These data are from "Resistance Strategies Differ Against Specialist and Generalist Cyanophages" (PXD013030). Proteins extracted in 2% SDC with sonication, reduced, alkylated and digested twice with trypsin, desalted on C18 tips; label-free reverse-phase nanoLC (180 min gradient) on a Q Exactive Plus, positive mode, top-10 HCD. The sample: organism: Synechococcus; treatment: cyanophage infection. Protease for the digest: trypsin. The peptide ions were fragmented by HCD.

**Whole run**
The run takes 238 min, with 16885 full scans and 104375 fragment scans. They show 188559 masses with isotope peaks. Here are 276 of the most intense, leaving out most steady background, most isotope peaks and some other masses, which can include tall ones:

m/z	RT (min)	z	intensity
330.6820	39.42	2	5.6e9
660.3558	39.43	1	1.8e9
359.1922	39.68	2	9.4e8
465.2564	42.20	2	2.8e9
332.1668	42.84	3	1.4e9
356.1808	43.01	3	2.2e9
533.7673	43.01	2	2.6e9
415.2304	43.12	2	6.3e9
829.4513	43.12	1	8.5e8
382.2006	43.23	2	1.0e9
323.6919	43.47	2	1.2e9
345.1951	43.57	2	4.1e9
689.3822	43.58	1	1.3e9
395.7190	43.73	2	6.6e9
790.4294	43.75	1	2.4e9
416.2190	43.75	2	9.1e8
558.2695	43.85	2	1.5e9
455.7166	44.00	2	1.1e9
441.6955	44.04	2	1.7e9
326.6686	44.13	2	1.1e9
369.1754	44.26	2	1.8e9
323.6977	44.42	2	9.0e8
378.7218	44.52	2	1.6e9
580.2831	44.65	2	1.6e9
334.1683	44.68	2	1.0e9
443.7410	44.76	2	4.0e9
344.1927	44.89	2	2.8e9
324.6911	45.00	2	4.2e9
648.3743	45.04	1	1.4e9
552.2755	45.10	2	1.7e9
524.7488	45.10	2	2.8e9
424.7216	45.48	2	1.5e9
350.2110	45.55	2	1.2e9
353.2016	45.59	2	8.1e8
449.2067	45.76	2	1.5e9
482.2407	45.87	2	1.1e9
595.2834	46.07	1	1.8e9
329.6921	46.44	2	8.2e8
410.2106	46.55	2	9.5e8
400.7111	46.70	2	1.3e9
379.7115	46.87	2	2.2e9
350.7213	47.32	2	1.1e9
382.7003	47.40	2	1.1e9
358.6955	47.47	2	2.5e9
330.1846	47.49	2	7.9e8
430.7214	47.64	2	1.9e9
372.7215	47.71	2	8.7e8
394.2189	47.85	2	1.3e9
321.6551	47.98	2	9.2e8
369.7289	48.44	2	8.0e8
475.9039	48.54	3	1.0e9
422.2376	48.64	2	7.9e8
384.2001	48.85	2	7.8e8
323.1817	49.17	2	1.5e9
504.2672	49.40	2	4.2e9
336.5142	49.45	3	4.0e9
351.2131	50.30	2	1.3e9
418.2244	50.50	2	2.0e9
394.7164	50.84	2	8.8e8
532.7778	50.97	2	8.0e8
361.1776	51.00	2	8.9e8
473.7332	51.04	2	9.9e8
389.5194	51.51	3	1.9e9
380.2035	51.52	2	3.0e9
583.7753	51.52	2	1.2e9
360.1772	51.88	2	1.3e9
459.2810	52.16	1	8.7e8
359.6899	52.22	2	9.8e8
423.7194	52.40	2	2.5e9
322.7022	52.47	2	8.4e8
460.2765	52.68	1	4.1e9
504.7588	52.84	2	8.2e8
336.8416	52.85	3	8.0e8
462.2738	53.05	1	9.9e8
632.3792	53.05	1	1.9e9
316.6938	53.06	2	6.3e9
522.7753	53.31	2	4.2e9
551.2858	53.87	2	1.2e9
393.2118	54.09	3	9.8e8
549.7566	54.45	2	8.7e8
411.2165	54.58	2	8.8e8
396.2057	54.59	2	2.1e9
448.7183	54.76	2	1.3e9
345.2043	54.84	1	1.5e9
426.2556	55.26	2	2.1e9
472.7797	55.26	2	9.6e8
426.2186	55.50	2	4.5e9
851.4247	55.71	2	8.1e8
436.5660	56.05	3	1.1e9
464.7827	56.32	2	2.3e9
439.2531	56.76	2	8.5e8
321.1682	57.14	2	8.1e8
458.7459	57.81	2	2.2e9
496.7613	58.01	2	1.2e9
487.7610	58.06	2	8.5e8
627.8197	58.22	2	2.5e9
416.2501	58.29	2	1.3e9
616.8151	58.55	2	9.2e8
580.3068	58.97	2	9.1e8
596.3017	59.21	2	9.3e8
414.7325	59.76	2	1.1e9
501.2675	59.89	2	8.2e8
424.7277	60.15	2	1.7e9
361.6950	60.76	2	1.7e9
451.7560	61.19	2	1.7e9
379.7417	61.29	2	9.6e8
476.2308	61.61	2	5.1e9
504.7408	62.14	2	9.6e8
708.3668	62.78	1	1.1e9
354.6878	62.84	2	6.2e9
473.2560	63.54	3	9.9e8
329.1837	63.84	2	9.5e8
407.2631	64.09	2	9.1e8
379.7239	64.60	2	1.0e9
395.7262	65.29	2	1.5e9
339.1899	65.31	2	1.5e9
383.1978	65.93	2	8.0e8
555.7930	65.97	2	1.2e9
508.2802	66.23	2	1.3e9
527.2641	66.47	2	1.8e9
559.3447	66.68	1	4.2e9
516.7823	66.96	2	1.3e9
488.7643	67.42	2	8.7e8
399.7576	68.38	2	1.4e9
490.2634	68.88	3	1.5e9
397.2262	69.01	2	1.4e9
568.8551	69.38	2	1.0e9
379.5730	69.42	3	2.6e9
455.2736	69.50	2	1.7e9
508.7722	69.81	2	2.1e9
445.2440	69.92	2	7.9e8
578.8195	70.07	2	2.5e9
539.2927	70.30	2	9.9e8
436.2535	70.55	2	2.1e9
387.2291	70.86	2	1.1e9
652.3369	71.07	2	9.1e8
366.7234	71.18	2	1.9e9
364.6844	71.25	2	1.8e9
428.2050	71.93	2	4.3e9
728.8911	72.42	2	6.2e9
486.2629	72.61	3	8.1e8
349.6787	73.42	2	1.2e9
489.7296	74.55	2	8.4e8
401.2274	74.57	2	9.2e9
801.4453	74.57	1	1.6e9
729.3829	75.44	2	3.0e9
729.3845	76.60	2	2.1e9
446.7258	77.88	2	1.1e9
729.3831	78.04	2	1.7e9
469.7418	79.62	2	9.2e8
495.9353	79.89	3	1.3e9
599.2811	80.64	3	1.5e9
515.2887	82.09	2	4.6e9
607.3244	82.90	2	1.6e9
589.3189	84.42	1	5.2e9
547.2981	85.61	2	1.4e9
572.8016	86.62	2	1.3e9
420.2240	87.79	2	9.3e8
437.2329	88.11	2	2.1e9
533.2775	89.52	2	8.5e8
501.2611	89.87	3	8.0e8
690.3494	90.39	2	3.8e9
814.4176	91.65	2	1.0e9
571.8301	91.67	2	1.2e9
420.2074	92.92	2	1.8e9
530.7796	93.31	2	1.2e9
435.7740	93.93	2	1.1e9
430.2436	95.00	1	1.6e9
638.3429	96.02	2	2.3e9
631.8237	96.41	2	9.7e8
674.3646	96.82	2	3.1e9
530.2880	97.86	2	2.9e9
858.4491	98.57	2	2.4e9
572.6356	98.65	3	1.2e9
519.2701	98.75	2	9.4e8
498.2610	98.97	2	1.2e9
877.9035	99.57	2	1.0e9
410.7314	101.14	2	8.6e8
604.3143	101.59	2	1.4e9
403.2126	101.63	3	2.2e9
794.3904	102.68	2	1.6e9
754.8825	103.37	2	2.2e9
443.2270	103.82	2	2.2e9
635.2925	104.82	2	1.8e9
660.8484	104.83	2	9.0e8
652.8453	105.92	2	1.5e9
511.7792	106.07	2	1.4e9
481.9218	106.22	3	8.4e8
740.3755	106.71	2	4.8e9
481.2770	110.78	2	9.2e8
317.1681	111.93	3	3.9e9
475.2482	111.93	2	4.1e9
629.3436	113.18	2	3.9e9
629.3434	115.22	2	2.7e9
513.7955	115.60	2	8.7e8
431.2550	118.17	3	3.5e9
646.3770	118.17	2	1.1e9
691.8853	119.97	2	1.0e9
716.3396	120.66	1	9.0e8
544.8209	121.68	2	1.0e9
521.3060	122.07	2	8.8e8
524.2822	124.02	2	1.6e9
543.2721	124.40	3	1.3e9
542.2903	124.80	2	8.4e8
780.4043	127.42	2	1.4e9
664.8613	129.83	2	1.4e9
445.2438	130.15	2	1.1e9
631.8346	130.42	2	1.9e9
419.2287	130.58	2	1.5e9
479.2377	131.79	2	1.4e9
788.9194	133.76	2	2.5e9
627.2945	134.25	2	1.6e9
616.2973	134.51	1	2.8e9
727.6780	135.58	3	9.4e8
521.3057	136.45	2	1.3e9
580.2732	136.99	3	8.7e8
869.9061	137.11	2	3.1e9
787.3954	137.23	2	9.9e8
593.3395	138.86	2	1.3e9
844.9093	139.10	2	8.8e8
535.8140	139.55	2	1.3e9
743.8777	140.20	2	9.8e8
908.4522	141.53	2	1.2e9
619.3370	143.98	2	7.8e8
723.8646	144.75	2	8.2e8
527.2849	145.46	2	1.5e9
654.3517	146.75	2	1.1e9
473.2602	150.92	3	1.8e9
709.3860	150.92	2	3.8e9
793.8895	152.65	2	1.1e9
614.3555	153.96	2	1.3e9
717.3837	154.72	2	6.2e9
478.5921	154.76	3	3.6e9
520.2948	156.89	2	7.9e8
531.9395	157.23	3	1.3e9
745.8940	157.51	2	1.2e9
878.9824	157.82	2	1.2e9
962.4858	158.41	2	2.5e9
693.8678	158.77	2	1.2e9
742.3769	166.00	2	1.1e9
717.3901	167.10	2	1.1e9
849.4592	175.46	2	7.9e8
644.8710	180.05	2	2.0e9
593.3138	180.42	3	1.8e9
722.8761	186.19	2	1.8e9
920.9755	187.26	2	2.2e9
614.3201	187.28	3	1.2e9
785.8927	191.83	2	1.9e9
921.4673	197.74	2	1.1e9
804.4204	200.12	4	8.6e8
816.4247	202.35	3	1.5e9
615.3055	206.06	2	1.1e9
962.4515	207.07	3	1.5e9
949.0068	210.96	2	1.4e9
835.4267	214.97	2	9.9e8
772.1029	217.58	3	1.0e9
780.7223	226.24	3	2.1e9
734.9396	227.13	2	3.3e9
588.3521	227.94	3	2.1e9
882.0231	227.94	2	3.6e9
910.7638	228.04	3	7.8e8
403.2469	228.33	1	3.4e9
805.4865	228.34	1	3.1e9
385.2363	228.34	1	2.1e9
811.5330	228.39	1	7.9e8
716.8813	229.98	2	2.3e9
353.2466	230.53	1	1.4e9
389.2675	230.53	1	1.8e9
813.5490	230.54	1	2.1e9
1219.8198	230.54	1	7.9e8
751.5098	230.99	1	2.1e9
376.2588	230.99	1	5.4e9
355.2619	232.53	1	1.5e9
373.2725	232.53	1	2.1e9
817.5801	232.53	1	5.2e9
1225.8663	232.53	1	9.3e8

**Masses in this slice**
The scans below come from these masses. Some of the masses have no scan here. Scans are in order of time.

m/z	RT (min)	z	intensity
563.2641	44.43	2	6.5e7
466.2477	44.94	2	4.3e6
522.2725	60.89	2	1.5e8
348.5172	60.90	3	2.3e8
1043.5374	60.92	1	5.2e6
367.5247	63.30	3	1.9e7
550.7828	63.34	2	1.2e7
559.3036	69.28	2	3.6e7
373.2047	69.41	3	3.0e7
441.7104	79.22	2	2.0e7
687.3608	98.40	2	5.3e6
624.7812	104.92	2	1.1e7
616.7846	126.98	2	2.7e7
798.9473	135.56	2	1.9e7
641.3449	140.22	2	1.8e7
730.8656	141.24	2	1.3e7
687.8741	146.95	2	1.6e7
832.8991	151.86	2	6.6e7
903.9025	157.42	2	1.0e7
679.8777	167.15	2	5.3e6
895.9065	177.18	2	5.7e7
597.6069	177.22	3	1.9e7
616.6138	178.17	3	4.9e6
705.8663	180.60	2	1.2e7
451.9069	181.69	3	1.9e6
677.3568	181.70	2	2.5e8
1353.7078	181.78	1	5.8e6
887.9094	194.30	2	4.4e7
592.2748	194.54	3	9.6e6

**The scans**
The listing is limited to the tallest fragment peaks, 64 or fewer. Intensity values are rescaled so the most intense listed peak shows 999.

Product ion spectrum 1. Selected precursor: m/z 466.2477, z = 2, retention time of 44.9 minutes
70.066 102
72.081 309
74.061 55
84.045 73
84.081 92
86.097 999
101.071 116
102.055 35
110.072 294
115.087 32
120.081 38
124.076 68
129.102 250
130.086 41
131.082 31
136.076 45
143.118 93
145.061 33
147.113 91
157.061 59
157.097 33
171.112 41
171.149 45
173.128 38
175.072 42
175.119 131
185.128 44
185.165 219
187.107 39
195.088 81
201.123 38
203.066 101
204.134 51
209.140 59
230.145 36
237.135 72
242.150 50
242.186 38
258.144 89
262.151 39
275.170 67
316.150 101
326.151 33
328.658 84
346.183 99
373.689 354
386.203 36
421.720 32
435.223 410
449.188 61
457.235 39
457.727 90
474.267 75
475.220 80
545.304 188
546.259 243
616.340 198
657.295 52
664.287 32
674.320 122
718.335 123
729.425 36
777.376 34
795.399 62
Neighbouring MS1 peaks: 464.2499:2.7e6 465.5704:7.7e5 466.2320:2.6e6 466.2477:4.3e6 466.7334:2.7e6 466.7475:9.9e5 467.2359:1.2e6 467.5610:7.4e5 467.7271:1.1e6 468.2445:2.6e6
Peak assignments: 86.097 imm L/I, 129.102 y1-H2O, 616.340 y6, 545.304 y5, 101.071 imm Q, 203.066 b2, 316.150 b3, 84.081 imm K-NH3, 147.113 y1, 258.144 y2-NH3, 474.267 y4, 84.045 imm Q-NH3, 275.170 y2, 175.072 a2, 130.086 y1-NH3, 386.203 y3-NH3, 729.425 y7
Rank 1: SDLAAAQQK 99%

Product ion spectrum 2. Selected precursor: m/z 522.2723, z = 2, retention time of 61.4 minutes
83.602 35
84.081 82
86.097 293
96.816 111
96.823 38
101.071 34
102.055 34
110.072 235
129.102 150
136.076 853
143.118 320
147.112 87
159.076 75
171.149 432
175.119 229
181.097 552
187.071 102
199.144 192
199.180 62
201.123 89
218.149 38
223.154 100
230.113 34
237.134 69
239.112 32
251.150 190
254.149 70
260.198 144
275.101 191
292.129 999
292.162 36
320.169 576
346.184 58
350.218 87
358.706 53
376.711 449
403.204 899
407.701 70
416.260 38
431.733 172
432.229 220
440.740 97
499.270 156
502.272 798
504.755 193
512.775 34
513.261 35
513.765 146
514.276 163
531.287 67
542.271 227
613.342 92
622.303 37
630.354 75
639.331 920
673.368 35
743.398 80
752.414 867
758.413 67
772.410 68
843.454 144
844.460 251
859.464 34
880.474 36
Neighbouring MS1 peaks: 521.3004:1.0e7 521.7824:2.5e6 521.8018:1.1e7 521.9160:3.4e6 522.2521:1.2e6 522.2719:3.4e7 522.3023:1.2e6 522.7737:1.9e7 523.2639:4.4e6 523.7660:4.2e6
Peak assignments: 292.129 b2, 639.331 y6, 403.204 y4, 752.414 y7, 136.076 imm Y, 502.272 y5, 320.169 y6++, 376.711 y7++, 86.097 imm L/I, 110.072 imm H, 175.119 y1, 542.271 b4, 432.229 y8-NH3++, 275.101 b2-NH3, 251.150 int LH, 514.276 a4, 223.154 int LH-CO, 440.740 y8++, 350.218 int LHV, 237.134 int HV, 346.184 y3, 622.303 y6-NH3, 880.474 y8, 513.261 parent-H2O++, 101.071 imm Q
Rank 1: YQLHVGGNR 99%

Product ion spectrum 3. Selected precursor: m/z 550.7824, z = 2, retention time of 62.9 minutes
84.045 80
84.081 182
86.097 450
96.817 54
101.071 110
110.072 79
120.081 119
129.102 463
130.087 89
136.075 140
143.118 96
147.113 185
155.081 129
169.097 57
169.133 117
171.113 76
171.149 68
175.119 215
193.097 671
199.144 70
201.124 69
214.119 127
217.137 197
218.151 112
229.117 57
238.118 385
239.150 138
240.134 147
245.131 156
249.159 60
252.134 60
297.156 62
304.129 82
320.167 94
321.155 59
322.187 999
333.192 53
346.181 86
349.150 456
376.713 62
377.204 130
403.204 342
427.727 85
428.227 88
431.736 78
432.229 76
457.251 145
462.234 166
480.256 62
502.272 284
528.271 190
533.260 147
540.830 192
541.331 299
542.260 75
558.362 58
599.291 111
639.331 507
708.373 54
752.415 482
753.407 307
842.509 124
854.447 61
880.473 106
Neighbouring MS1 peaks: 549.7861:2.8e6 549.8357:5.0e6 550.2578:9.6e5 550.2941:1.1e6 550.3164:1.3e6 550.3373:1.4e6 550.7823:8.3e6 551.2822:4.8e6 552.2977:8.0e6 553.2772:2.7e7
Compared with scan 2, this peptide measures about 57.02 Da heavier. The peaks in common include scan 2's y3, y4, y5, y6, y6++, y7, y7++ and y8. Moved by the same mass: that scan's b2 to 349.150, b4 to 599.291.
Peak assignments: 193.097 a1, 639.331 y6, 752.415 y7, 349.150 b2, 86.097 imm L/I, 403.204 y4, 502.272 y5, 175.119 y1, 462.234 b3, 136.075 imm Y, 214.119 int VGG, 599.291 b4, 101.071 imm Q, 880.473 y8, 320.167 y6++, 346.181 y3, 84.045 imm Q-NH3, 110.072 imm H, 432.229 y8-NH3++, 376.713 y7++, 321.155 a2
Rank 1: (+57.02)-YQLHVGGNR 90%

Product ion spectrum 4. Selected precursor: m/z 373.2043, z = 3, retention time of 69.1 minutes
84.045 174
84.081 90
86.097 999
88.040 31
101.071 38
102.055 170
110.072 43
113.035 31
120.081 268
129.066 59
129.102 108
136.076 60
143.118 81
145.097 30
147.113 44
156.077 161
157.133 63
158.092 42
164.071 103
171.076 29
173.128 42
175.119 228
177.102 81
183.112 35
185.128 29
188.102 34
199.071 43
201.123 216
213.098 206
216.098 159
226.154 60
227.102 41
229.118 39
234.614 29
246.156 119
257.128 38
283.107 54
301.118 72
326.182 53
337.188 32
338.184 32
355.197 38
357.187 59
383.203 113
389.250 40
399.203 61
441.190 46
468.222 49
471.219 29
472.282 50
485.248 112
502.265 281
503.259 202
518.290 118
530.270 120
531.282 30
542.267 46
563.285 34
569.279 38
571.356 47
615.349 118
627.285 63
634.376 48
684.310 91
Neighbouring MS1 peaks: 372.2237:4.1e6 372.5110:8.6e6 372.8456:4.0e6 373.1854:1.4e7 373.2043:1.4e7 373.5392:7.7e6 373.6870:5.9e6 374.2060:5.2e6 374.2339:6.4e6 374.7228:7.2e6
Peak assignments: 86.097 imm L/I, 502.265 b4, 120.081 imm F, 175.119 y1, 503.259 y4, 84.045 imm E-H2O, 102.055 imm E, 246.156 y2, 615.349 b5, 485.248 y4-H2O, 84.081 imm K-NH3, 226.154 b2, 357.187 y3-NH3, 158.092 y1-NH3, 227.102 int PE, 101.071 imm Q, 355.197 b3, 337.188 b3-H2O
Rank 1: KPEFLEQAR 99%

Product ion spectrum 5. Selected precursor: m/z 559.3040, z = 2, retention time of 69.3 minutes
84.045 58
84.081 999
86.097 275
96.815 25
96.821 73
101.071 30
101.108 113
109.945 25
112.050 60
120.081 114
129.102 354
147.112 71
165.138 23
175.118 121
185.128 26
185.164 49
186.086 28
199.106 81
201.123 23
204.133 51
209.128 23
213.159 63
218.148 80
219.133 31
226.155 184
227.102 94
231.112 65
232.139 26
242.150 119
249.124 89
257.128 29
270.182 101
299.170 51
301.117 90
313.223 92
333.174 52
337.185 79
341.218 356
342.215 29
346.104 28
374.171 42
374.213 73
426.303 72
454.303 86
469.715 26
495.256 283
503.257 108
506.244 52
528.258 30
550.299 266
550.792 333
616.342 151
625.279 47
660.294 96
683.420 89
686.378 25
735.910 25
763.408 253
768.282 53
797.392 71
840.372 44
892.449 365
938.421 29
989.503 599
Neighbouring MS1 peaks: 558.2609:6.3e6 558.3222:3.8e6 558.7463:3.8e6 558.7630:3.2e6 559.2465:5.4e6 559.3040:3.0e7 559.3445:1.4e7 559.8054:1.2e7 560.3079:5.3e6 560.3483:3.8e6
Same neutral mass as scan 4, at another charge and at about the same time. Recurring here: that scan's b2, y1 and y4.
Peak assignments: 84.081 imm K-NH3, 989.503 y8, 892.449 y7, 550.792 parent-NH3++, 495.256 y8++, 86.097 imm L/I, 550.299 parent-H2O++, 763.408 y6, 226.155 b2, 616.342 y5, 175.118 y1, 120.081 imm F, 101.108 a1, 503.257 y4, 227.102 int PE, 199.106 int PE-CO, 337.185 b3-H2O, 374.213 y3, 84.045 imm E-H2O, 299.170 b5-H2O++, 374.171 int PEF, 101.071 imm Q, 209.128 b2-NH3
Rank 1: KPEFLEQAR 99%

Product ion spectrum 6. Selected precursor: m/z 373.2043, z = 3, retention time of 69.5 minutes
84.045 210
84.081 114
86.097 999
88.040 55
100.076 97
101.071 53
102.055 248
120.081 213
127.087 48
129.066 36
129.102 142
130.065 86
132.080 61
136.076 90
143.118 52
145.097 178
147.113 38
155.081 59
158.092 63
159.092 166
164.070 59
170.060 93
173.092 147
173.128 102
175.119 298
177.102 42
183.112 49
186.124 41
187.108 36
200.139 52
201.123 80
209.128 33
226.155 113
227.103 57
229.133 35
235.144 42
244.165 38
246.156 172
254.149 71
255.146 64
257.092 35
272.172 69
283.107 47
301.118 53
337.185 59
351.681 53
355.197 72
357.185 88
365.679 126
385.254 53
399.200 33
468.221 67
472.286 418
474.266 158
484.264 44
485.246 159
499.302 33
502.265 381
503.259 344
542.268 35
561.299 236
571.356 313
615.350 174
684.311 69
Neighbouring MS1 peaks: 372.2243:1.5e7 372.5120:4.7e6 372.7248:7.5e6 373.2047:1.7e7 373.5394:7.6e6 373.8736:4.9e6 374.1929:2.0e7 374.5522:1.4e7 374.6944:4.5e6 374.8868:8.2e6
The same precursor as scan 4 and at about the same time. Shared peaks include scan 4's b2, b3, b4, b5, y1, y2 and y4.
Peak assignments: 86.097 imm L/I, 502.265 b4, 503.259 y4, 175.119 y1, 102.055 imm E, 120.081 imm F, 84.045 imm E-H2O, 615.350 b5, 246.156 y2, 485.246 y4-H2O, 84.081 imm K-NH3, 226.155 b2, 357.185 y3-NH3, 355.197 b3, 158.092 y1-NH3, 337.185 b3-H2O, 227.103 int PE, 101.071 imm Q, 209.128 b2-NH3
Rank 1: KPEFLEQAR 99%

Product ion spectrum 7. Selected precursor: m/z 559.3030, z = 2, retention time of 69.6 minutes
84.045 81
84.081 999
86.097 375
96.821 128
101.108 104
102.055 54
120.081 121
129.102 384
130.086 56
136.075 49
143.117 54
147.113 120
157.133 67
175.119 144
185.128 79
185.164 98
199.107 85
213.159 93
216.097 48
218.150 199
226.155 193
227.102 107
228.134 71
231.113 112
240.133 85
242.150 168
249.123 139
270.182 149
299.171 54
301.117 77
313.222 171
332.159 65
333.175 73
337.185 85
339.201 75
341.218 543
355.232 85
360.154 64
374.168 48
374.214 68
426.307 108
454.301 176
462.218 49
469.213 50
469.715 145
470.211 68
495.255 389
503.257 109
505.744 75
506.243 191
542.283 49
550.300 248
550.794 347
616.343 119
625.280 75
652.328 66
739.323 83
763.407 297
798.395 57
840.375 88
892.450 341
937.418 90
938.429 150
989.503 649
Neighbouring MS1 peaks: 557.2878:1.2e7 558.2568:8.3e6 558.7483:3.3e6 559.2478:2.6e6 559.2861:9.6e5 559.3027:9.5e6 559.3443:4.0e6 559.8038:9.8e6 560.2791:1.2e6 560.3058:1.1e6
Same neutral mass as scan 4, at another charge and at about the same time. Recurring here: that scan's b2, y1 and y4.
Peak assignments: 84.081 imm K-NH3, 989.503 y8, 495.255 y8++, 86.097 imm L/I, 550.794 parent-NH3++, 892.450 y7, 763.407 y6, 550.300 parent-H2O++, 226.155 b2, 175.119 y1, 120.081 imm F, 616.343 y5, 503.257 y4, 101.108 a1, 337.185 b3-H2O, 84.045 imm E-H2O, 374.214 y3, 299.171 b5-H2O++, 102.055 imm E, 374.168 int PEF
Rank 1: KPEFLEQAR 99%

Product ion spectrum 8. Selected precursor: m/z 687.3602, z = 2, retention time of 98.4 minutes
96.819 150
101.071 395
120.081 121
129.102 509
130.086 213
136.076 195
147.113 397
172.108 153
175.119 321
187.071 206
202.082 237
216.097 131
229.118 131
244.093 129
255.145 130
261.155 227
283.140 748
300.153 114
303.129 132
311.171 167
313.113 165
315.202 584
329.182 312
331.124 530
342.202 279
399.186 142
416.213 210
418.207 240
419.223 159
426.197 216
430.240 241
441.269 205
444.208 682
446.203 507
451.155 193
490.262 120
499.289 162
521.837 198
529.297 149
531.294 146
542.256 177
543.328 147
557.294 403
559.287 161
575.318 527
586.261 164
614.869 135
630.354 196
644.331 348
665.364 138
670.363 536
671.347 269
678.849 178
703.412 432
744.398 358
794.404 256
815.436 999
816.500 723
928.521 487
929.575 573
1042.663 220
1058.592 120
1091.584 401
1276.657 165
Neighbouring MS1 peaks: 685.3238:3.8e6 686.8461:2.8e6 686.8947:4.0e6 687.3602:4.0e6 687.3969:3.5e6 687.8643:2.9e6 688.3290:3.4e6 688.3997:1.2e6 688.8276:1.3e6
Peak assignments: 815.436 y8, 283.140 b3, 446.203 b4, 928.521 y9, 1091.584 y10, 101.071 imm Q, 744.398 y7, 175.119 y1, 430.240 y4, 418.207 a4, 630.354 y6, 136.076 imm Y, 678.849 parent-NH3++, 542.256 b5-NH3, 1276.657 y12, 559.287 b5, 543.328 y5, 531.294 a5, 255.145 a3
Rank 1: PGQYIANSLSPAR 99%

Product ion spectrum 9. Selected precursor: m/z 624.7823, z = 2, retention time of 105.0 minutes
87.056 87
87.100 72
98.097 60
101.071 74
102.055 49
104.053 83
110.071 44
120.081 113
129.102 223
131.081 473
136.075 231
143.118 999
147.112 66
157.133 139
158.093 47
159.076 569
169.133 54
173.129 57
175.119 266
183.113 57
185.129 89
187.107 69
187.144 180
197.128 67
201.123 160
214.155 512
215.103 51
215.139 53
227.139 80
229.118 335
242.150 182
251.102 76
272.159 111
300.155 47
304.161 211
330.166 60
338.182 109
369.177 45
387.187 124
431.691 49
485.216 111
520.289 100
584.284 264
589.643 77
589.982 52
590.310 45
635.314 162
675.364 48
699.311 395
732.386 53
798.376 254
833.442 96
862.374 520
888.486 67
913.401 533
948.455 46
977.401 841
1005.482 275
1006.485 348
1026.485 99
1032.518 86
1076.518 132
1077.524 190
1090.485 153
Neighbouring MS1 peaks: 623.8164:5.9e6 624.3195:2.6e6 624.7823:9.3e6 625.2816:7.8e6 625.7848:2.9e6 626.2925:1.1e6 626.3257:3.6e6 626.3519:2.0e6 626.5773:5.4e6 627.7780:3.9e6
Peak assignments: 977.401 y7, 159.076 b2, 913.401 y7-CH4SO, 862.374 y6, 131.081 a2, 699.311 y5, 175.119 y1, 584.284 y4, 798.376 y6-CH4SO, 136.075 imm Y, 635.314 y5-CH4SO, 1090.485 y8, 387.187 b4, 272.159 b3, 485.216 y3, 338.182 y2, 520.289 y4-CH4SO, 1026.485 y8-CH4SO, 104.053 imm M, 431.691 y6++, 158.093 y1-NH3, 300.155 int AID, 369.177 b4-H2O
Rank 1: SAIDYDVM(+15.99)YR 99%

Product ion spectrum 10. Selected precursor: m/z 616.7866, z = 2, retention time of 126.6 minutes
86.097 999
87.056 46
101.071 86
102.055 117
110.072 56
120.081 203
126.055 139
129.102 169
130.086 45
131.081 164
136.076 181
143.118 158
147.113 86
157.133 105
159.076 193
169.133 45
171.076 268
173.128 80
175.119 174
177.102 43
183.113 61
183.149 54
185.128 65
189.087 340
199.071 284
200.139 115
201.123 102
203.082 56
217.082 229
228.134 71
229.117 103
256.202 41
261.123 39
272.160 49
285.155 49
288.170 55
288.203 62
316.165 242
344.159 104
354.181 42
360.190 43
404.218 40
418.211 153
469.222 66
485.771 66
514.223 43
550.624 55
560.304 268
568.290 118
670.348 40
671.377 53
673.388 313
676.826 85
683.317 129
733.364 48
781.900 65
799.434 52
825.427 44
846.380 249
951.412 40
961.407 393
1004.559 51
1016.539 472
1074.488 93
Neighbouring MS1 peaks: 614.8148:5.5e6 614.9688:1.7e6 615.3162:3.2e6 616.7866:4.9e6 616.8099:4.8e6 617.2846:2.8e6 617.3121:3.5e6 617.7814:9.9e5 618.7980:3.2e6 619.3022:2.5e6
Relative to scan 9, the neutral mass is about 15.99 Da lighter. Recurring here: that scan's b2, b3 and y1. Shifted by that mass: scan 9's y3 to 469.222, y4 to 568.290, y5 to 683.317, y6 to 846.380, y7 to 961.407.
Peak assignments: 86.097 imm L/I, 961.407 y7, 846.380 y6, 159.076 b2, 136.076 imm Y, 175.119 y1, 131.081 a2, 683.317 y5, 568.290 y4, 1074.488 y8, 469.222 y3, 272.160 b3
Rank 1: SAIDYDVMYR 99%

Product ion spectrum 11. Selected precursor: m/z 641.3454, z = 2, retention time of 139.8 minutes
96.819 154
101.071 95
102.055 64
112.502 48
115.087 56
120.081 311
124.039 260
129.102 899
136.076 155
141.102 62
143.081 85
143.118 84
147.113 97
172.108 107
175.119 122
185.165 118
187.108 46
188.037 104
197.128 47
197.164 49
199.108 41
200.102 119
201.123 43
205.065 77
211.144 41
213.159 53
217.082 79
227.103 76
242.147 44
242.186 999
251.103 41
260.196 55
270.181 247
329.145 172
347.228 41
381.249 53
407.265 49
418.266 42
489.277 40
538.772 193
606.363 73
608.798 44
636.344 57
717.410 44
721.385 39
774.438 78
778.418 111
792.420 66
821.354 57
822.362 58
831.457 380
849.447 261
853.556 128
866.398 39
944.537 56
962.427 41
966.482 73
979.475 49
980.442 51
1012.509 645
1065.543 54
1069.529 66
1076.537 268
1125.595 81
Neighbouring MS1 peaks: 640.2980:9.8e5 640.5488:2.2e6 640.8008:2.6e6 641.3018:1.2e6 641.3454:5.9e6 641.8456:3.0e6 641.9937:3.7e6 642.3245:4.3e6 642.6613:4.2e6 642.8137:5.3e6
Peak assignments: no ion series assigned
Rank 1: not identified

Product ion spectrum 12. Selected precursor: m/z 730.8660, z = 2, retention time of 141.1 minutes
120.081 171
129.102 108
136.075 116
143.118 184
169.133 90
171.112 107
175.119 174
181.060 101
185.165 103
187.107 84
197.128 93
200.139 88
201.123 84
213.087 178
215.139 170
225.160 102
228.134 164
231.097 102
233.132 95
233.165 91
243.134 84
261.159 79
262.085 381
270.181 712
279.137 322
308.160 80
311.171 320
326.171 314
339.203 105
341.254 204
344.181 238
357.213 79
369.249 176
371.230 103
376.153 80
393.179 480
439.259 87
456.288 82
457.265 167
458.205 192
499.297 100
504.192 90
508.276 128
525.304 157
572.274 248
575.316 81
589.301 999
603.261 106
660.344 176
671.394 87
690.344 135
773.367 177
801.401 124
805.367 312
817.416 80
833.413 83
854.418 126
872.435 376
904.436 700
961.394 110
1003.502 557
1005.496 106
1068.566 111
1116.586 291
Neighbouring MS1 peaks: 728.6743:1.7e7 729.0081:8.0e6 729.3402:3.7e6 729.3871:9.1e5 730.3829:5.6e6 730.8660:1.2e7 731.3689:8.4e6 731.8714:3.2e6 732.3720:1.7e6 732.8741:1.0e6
Peak assignments: 589.301 y5, 270.181 b3, 393.179 y3, 872.435 b9, 279.137 y2, 311.171 int PVN, 572.274 y5-NH3, 341.254 a4, 458.205 int PVNM(+15.99), 660.344 y6, 369.249 b4, 215.139 y2-CH4SO, 525.304 b6-H2O, 854.418 b9-H2O, 801.401 b8, 1068.566 b11, 129.102 a2, 376.153 y3-NH3, 357.213 int GIVS
Rank 1: VGIVSSEEAPVNM(+15.99)I 99%
Probably mixed in: ETILVVDDEASIR [z=2] - 175.119 y1, 231.097 b2, 344.181 b3, 457.265 b4, 575.316 y5, 690.344 y6, 805.367 y7, 904.436 y8, 1003.502 y9, 1116.586 y10

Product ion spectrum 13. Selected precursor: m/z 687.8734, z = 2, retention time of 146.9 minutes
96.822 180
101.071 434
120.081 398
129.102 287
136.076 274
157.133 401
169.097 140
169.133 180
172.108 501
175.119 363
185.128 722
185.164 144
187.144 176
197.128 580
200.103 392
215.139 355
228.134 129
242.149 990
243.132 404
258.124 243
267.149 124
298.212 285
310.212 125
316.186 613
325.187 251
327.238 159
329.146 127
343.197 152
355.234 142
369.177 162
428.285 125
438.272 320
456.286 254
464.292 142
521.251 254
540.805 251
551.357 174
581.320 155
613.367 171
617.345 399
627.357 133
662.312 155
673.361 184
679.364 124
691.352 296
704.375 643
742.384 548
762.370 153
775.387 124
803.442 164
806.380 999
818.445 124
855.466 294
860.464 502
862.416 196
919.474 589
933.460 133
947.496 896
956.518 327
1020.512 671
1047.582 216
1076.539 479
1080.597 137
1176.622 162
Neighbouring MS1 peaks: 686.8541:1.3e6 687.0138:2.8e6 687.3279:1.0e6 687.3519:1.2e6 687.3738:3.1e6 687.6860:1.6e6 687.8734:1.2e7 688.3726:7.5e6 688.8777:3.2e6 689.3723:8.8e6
Peak assignments: 806.380 y8, 242.149 b3, 1020.512 y10, 919.474 y9, 742.384 y8-CH4SO, 101.071 a2, 200.103 int AAG, 175.119 y1, 956.518 y10-CH4SO, 438.272 b5-H2O, 691.352 y7, 855.466 y9-CH4SO, 298.212 int ALL, 521.251 y5, 456.286 b5, 551.357 b6-H2O, 327.238 a4, 355.234 b4, 627.357 y7-CH4SO, 428.285 a5, 679.364 parent-NH3++
Rank 1: GALLTLN(+0.98)GIAAGM(+15.99)R 99%

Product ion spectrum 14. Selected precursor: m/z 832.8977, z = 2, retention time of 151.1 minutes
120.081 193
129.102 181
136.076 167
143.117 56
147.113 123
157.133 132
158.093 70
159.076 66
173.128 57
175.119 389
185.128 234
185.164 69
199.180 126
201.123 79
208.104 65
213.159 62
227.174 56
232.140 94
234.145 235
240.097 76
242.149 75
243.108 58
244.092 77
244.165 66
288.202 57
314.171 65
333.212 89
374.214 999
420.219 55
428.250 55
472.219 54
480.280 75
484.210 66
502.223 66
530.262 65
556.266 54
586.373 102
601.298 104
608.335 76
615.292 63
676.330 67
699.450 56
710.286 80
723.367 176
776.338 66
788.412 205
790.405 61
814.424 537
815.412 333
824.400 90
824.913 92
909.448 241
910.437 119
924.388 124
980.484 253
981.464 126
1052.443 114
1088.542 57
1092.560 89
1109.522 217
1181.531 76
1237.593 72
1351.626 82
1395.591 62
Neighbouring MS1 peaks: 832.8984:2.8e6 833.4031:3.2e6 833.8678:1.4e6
Peak assignments: 980.484 y8, 909.448 y7, 234.145 y2, 185.128 b2, 1109.522 y9, 120.081 imm F, 129.102 y1-H2O, 723.367 y6, 157.133 a2, 147.113 y1, 333.212 y3, 1351.626 y11, 608.335 y5, 480.280 y4, 1237.593 y10, 314.171 b3, 556.266 b5
Rank 1: IAENQEAWDQFVSK 99%

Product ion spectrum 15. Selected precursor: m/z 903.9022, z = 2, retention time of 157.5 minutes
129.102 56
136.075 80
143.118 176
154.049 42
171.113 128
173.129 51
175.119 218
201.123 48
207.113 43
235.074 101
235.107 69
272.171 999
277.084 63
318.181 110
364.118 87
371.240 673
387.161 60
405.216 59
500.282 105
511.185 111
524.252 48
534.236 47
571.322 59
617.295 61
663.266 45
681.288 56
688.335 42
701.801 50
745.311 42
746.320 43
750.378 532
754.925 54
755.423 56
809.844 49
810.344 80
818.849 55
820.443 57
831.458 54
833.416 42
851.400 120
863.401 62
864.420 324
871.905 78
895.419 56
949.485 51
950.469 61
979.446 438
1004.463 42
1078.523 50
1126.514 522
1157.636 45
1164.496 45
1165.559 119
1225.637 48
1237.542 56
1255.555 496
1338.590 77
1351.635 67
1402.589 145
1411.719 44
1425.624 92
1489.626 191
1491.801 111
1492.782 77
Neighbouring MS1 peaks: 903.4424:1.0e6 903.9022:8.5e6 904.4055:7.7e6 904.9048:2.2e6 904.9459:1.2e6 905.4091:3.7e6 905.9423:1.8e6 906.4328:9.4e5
Peak assignments: no ion series assigned
Rank 1: not identified

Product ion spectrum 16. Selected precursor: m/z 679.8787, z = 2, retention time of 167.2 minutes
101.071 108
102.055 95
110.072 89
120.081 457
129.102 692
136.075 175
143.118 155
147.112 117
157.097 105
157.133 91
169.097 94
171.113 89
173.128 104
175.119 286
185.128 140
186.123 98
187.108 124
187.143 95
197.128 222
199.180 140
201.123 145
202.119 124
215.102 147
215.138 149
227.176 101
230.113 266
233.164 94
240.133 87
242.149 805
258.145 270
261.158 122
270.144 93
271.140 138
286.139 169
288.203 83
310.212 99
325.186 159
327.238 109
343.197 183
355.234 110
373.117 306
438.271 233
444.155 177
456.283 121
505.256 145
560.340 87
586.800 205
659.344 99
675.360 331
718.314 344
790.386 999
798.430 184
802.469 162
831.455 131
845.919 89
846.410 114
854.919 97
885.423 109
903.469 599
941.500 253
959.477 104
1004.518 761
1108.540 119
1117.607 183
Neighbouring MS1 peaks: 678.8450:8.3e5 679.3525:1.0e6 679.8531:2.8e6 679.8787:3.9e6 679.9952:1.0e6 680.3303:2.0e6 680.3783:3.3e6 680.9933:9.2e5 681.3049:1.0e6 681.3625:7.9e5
Against scan 13, this peptide measures about 15.99 Da lighter. The peaks in common include scan 13's b3, b4, b5 and y1. Shifted by that mass: scan 13's y5 to 505.256, y7 to 675.360, y8 to 790.386, y9 to 903.469, y10 to 1004.518.
Peak assignments: 790.386 y8, 242.149 b3, 1004.518 y10, 903.469 y9, 675.360 y7, 175.119 y1, 438.271 b5-H2O, 1117.607 y11, 286.139 int LN(+0.98)G, 505.256 y5, 456.283 b5, 355.234 b4, 327.238 a4, 101.071 a2
Rank 1: GALLTLN(+0.98)GIAAGMR 99%

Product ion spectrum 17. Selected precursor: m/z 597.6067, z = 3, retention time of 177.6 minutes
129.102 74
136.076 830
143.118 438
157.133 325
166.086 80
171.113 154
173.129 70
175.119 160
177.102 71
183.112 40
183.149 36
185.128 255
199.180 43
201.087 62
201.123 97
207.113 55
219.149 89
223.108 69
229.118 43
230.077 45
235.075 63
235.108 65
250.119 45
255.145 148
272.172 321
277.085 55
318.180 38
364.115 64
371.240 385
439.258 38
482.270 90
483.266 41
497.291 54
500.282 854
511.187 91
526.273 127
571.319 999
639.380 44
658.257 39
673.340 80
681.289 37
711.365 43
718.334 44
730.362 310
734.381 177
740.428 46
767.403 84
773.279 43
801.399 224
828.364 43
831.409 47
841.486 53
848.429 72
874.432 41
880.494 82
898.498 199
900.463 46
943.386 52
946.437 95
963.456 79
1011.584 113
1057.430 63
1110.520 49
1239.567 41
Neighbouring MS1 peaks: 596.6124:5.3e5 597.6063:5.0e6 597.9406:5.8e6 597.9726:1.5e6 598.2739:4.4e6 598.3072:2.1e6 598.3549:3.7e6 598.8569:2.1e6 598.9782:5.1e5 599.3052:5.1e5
Peak assignments: 571.319 y5, 500.282 y4, 136.076 imm Y, 143.118 a2, 371.240 y3, 272.172 y2, 734.381 y6, 175.119 y1, 171.113 b2, 255.145 y2-NH3, 201.123 int EV-CO, 511.187 int FSM(+15.99)E, 482.270 y4-H2O, 963.456 y8, 848.429 y7, 235.108 int FS, 364.115 int SM(+15.99)E, 235.075 int SM(+15.99), 1057.430 b9, 201.087 int AE, 277.085 int M(+15.99)E, 207.113 int FS-CO, 943.386 b8, 1110.520 y9, 230.077 int DN, 828.364 b7, 229.118 int EV, 1239.567 y10, 318.180 b3, 681.289 b6
Rank 1: GIFSM(+15.99)EFDNYAEVPR 99%

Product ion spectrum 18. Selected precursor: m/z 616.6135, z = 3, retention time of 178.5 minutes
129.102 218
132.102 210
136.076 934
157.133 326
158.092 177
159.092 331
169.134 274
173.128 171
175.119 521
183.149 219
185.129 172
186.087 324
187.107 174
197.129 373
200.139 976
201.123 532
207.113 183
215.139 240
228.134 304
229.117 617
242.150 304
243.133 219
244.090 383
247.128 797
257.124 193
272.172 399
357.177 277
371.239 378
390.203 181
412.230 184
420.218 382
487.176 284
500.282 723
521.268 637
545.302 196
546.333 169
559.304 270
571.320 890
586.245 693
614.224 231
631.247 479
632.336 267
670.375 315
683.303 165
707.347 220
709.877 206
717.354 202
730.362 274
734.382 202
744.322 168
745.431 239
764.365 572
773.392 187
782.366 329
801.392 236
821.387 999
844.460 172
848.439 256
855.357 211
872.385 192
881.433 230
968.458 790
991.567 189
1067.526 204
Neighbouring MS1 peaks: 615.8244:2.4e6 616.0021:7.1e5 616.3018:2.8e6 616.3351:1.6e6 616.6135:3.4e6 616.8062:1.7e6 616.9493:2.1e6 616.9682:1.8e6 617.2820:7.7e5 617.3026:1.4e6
Compared with scan 17, this peptide measures about 57.02 Da heavier. Shared peaks include that scan's y1, y2, y3, y4, y5 and y6. Shifted by that mass: that scan's b2 to 228.134.
Peak assignments: 821.387 b7-CH4SO, 200.139 a2, 136.076 imm Y, 571.320 y5, 500.282 y4, 175.119 y1, 272.172 y2, 371.239 y3, 228.134 b2, 717.354 y6-NH3, 734.382 y6, 158.092 y1-NH3
Rank 1: (+57.02)-GIFSM(+15.99)EFDNYAEVPR 70%

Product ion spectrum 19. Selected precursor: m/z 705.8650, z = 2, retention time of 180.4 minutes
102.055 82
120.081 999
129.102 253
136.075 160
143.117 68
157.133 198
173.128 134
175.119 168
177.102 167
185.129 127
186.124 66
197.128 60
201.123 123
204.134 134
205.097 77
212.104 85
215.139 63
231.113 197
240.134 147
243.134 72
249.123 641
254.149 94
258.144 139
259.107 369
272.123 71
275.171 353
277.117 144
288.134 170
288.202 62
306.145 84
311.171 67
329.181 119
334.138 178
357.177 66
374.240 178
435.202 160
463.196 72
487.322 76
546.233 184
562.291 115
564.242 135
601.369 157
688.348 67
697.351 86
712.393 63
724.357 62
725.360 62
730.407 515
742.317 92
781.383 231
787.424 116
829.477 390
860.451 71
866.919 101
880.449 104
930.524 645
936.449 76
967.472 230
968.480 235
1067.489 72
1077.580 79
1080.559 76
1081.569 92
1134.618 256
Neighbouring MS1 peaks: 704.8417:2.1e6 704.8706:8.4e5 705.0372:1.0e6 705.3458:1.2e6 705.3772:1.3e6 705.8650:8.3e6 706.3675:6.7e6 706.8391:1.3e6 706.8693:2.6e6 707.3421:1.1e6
Peak assignments: no ion series assigned
Rank 1: unidentified

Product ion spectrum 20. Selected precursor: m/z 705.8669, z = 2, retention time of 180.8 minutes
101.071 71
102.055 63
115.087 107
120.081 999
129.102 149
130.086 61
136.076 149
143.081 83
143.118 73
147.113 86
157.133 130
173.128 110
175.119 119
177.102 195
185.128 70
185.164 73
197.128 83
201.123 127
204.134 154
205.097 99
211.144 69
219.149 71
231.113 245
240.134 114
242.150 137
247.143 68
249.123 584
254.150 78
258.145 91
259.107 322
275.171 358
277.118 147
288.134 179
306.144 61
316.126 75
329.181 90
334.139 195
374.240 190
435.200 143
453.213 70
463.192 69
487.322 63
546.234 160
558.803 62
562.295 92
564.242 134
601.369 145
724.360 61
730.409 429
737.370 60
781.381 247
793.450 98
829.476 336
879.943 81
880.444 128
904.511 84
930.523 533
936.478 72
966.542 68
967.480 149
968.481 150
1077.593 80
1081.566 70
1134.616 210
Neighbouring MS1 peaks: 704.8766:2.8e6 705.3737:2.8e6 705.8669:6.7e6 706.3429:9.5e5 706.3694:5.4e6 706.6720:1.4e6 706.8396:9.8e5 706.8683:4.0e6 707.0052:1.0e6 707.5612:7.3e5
Peak assignments: no ion series assigned
Rank 1: unassigned

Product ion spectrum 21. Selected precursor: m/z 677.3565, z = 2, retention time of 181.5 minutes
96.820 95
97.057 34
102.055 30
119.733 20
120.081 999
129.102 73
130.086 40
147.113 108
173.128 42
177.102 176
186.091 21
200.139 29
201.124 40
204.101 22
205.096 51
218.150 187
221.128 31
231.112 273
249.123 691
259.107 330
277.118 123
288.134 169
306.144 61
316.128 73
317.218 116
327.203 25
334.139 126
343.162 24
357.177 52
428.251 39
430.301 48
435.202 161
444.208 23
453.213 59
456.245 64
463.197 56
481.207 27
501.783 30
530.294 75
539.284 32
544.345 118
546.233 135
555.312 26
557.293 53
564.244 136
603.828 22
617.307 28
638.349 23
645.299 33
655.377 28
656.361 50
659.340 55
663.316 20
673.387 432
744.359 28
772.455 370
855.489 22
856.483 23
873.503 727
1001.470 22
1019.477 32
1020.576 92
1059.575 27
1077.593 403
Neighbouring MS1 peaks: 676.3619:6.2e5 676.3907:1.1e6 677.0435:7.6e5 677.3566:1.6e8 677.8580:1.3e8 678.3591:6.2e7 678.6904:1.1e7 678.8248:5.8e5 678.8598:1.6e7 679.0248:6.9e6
Peak assignments: 120.081 imm F, 873.503 y8, 249.123 a2, 673.387 y6, 1077.593 y10, 772.455 y7, 259.107 b2-H2O, 218.150 y2, 177.102 int FG-CO, 564.244 b5-H2O, 334.139 b3, 277.118 b2, 544.345 y5, 317.218 y3, 147.113 y1, 1020.576 y9, 530.294 y10-H2O++, 316.128 b3-H2O, 129.102 y1-H2O, 456.245 int VENL, 306.144 a3, 453.213 a4, 463.197 b4-H2O, 357.177 int ENL, 205.096 int FG, 656.361 y6-NH3, 430.301 y4, 201.124 y2-NH3, 130.086 y1-NH3, 428.251 y8-H2O++, 1019.477 b9-H2O, 501.783 y9-H2O++, 102.055 a1, 200.139 y2-H2O, 655.377 y6-H2O, 1059.575 y10-H2O, 481.207 b4, 327.203 int NLV, 343.162 int VEN, 856.483 y8-NH3, 444.208 int TVEN, 603.828 y11-H2O++, 855.489 y8-H2O, 663.316 b6-H2O
Rank 1: EFGFTVENLVAK 99%

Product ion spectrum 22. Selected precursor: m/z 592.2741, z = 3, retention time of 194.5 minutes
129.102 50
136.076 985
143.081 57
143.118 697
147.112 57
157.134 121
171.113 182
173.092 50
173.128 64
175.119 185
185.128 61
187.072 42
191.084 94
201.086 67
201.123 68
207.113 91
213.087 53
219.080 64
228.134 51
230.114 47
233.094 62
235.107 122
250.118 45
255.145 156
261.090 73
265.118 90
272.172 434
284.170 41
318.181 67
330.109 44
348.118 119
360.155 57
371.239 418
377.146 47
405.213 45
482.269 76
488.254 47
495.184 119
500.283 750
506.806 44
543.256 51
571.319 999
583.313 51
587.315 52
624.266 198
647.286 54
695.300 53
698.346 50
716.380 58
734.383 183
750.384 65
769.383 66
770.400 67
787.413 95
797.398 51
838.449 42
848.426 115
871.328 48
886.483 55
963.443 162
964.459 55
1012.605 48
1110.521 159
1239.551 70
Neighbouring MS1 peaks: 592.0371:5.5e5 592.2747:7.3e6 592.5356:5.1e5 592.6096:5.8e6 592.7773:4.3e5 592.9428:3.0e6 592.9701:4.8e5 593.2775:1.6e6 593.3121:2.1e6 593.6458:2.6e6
Relative to scan 17, this peptide measures about 16.00 Da lighter. Recurring here: that scan's y1, y2, y3, y4, y5, y6, y7 and y9.
Peak assignments: 571.319 y5, 136.076 imm Y, 500.283 y4, 143.118 a2, 272.172 y2, 371.239 y3, 175.119 y1, 734.383 y6, 171.113 b2, 1110.521 y9, 255.145 y2-NH3, 235.107 int FS, 848.426 y7, 191.084 int SM-CO, 207.113 int FS-CO, 482.269 y4-H2O, 261.090 int ME, 201.086 int AE, 318.181 b3, 219.080 int SM, 233.094 int ME-CO, 647.286 b6-H2O, 173.092 int AE-CO, 377.146 int FDN, 405.213 b4
Rank 1: GIFSMEFDNYAEVPR 99%

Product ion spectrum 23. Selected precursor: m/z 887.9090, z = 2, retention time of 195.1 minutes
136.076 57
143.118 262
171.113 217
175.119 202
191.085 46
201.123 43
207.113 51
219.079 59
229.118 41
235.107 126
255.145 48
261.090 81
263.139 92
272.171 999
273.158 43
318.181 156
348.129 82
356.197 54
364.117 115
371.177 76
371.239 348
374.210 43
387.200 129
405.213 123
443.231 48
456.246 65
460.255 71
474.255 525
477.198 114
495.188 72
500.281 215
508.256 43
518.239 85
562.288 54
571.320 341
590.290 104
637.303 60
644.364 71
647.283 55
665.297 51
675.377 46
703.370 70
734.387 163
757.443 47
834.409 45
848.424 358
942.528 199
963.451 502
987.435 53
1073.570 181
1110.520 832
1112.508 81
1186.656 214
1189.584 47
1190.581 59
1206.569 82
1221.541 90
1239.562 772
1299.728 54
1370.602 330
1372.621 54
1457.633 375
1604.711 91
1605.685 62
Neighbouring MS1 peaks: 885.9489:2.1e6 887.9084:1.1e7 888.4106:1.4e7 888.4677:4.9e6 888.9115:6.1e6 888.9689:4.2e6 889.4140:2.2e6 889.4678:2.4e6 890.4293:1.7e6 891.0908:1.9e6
The same neutral mass as scan 22, at another charge. Shared peaks include scan 22's y1, y2, y3, y4, y5, y6, y7 and y9.
Peak assignments: 272.171 y2, 1110.520 y9, 1239.562 y10, 963.451 y8, 1457.633 y12, 848.424 y7, 371.239 y3, 571.320 y5, 1370.602 y11, 143.118 a2, 171.113 b2, 500.281 y4, 175.119 y1, 734.387 y6, 318.181 b3, 387.200 b4-H2O, 235.107 int FS, 405.213 b4, 1604.711 y13, 1221.541 y10-H2O, 518.239 b5-H2O, 261.090 int ME, 495.188 int FSME, 637.303 a6, 219.079 int SM, 136.076 imm Y, 647.283 b6-H2O, 207.113 int FS-CO, 665.297 b6, 255.145 y2-NH3, 191.085 int SM-CO, 201.123 int EV-CO, 229.118 int EV
Rank 1: GIFSMEFDNYAEVPR 99%
Probably mixed in: SEM(+15.99)LLLMGQLGIPTEK [z=2] - 364.117 b3, 474.255 y4, 477.198 b4, 644.364 y6, 703.370 b6, 757.443 y7, 834.409 b7, 942.528 y9, 1073.570 y10, 1186.656 y11, 1299.728 y12

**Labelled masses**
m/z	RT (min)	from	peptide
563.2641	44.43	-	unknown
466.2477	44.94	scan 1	SDLAAAQQK
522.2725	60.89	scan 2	YQLHVGGNR
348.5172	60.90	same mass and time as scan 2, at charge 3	YQLHVGGNR
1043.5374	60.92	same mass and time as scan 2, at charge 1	YQLHVGGNR
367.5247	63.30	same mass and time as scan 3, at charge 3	(+57.02)-YQLHVGGNR
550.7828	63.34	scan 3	(+57.02)-YQLHVGGNR
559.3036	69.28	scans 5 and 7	KPEFLEQAR
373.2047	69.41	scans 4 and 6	KPEFLEQAR
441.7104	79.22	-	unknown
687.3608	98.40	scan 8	PGQYIANSLSPAR
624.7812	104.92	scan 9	SAIDYDVM(+15.99)YR
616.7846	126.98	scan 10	SAIDYDVMYR
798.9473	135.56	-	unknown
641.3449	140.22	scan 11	unknown
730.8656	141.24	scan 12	VGIVSSEEAPVNM(+15.99)I
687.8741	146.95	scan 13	GALLTLN(+0.98)GIAAGM(+15.99)R
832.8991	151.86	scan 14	IAENQEAWDQFVSK
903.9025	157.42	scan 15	unknown
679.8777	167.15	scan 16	GALLTLN(+0.98)GIAAGMR
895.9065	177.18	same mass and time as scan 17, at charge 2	GIFSM(+15.99)EFDNYAEVPR
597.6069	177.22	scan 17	GIFSM(+15.99)EFDNYAEVPR
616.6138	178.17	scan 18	(+57.02)-GIFSM(+15.99)EFDNYAEVPR (uncertain)
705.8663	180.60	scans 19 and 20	unknown
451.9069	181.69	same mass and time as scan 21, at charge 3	EFGFTVENLVAK
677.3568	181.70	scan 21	EFGFTVENLVAK
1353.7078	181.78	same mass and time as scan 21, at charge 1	EFGFTVENLVAK
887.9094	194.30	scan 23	GIFSMEFDNYAEVPR
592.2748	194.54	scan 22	GIFSMEFDNYAEVPR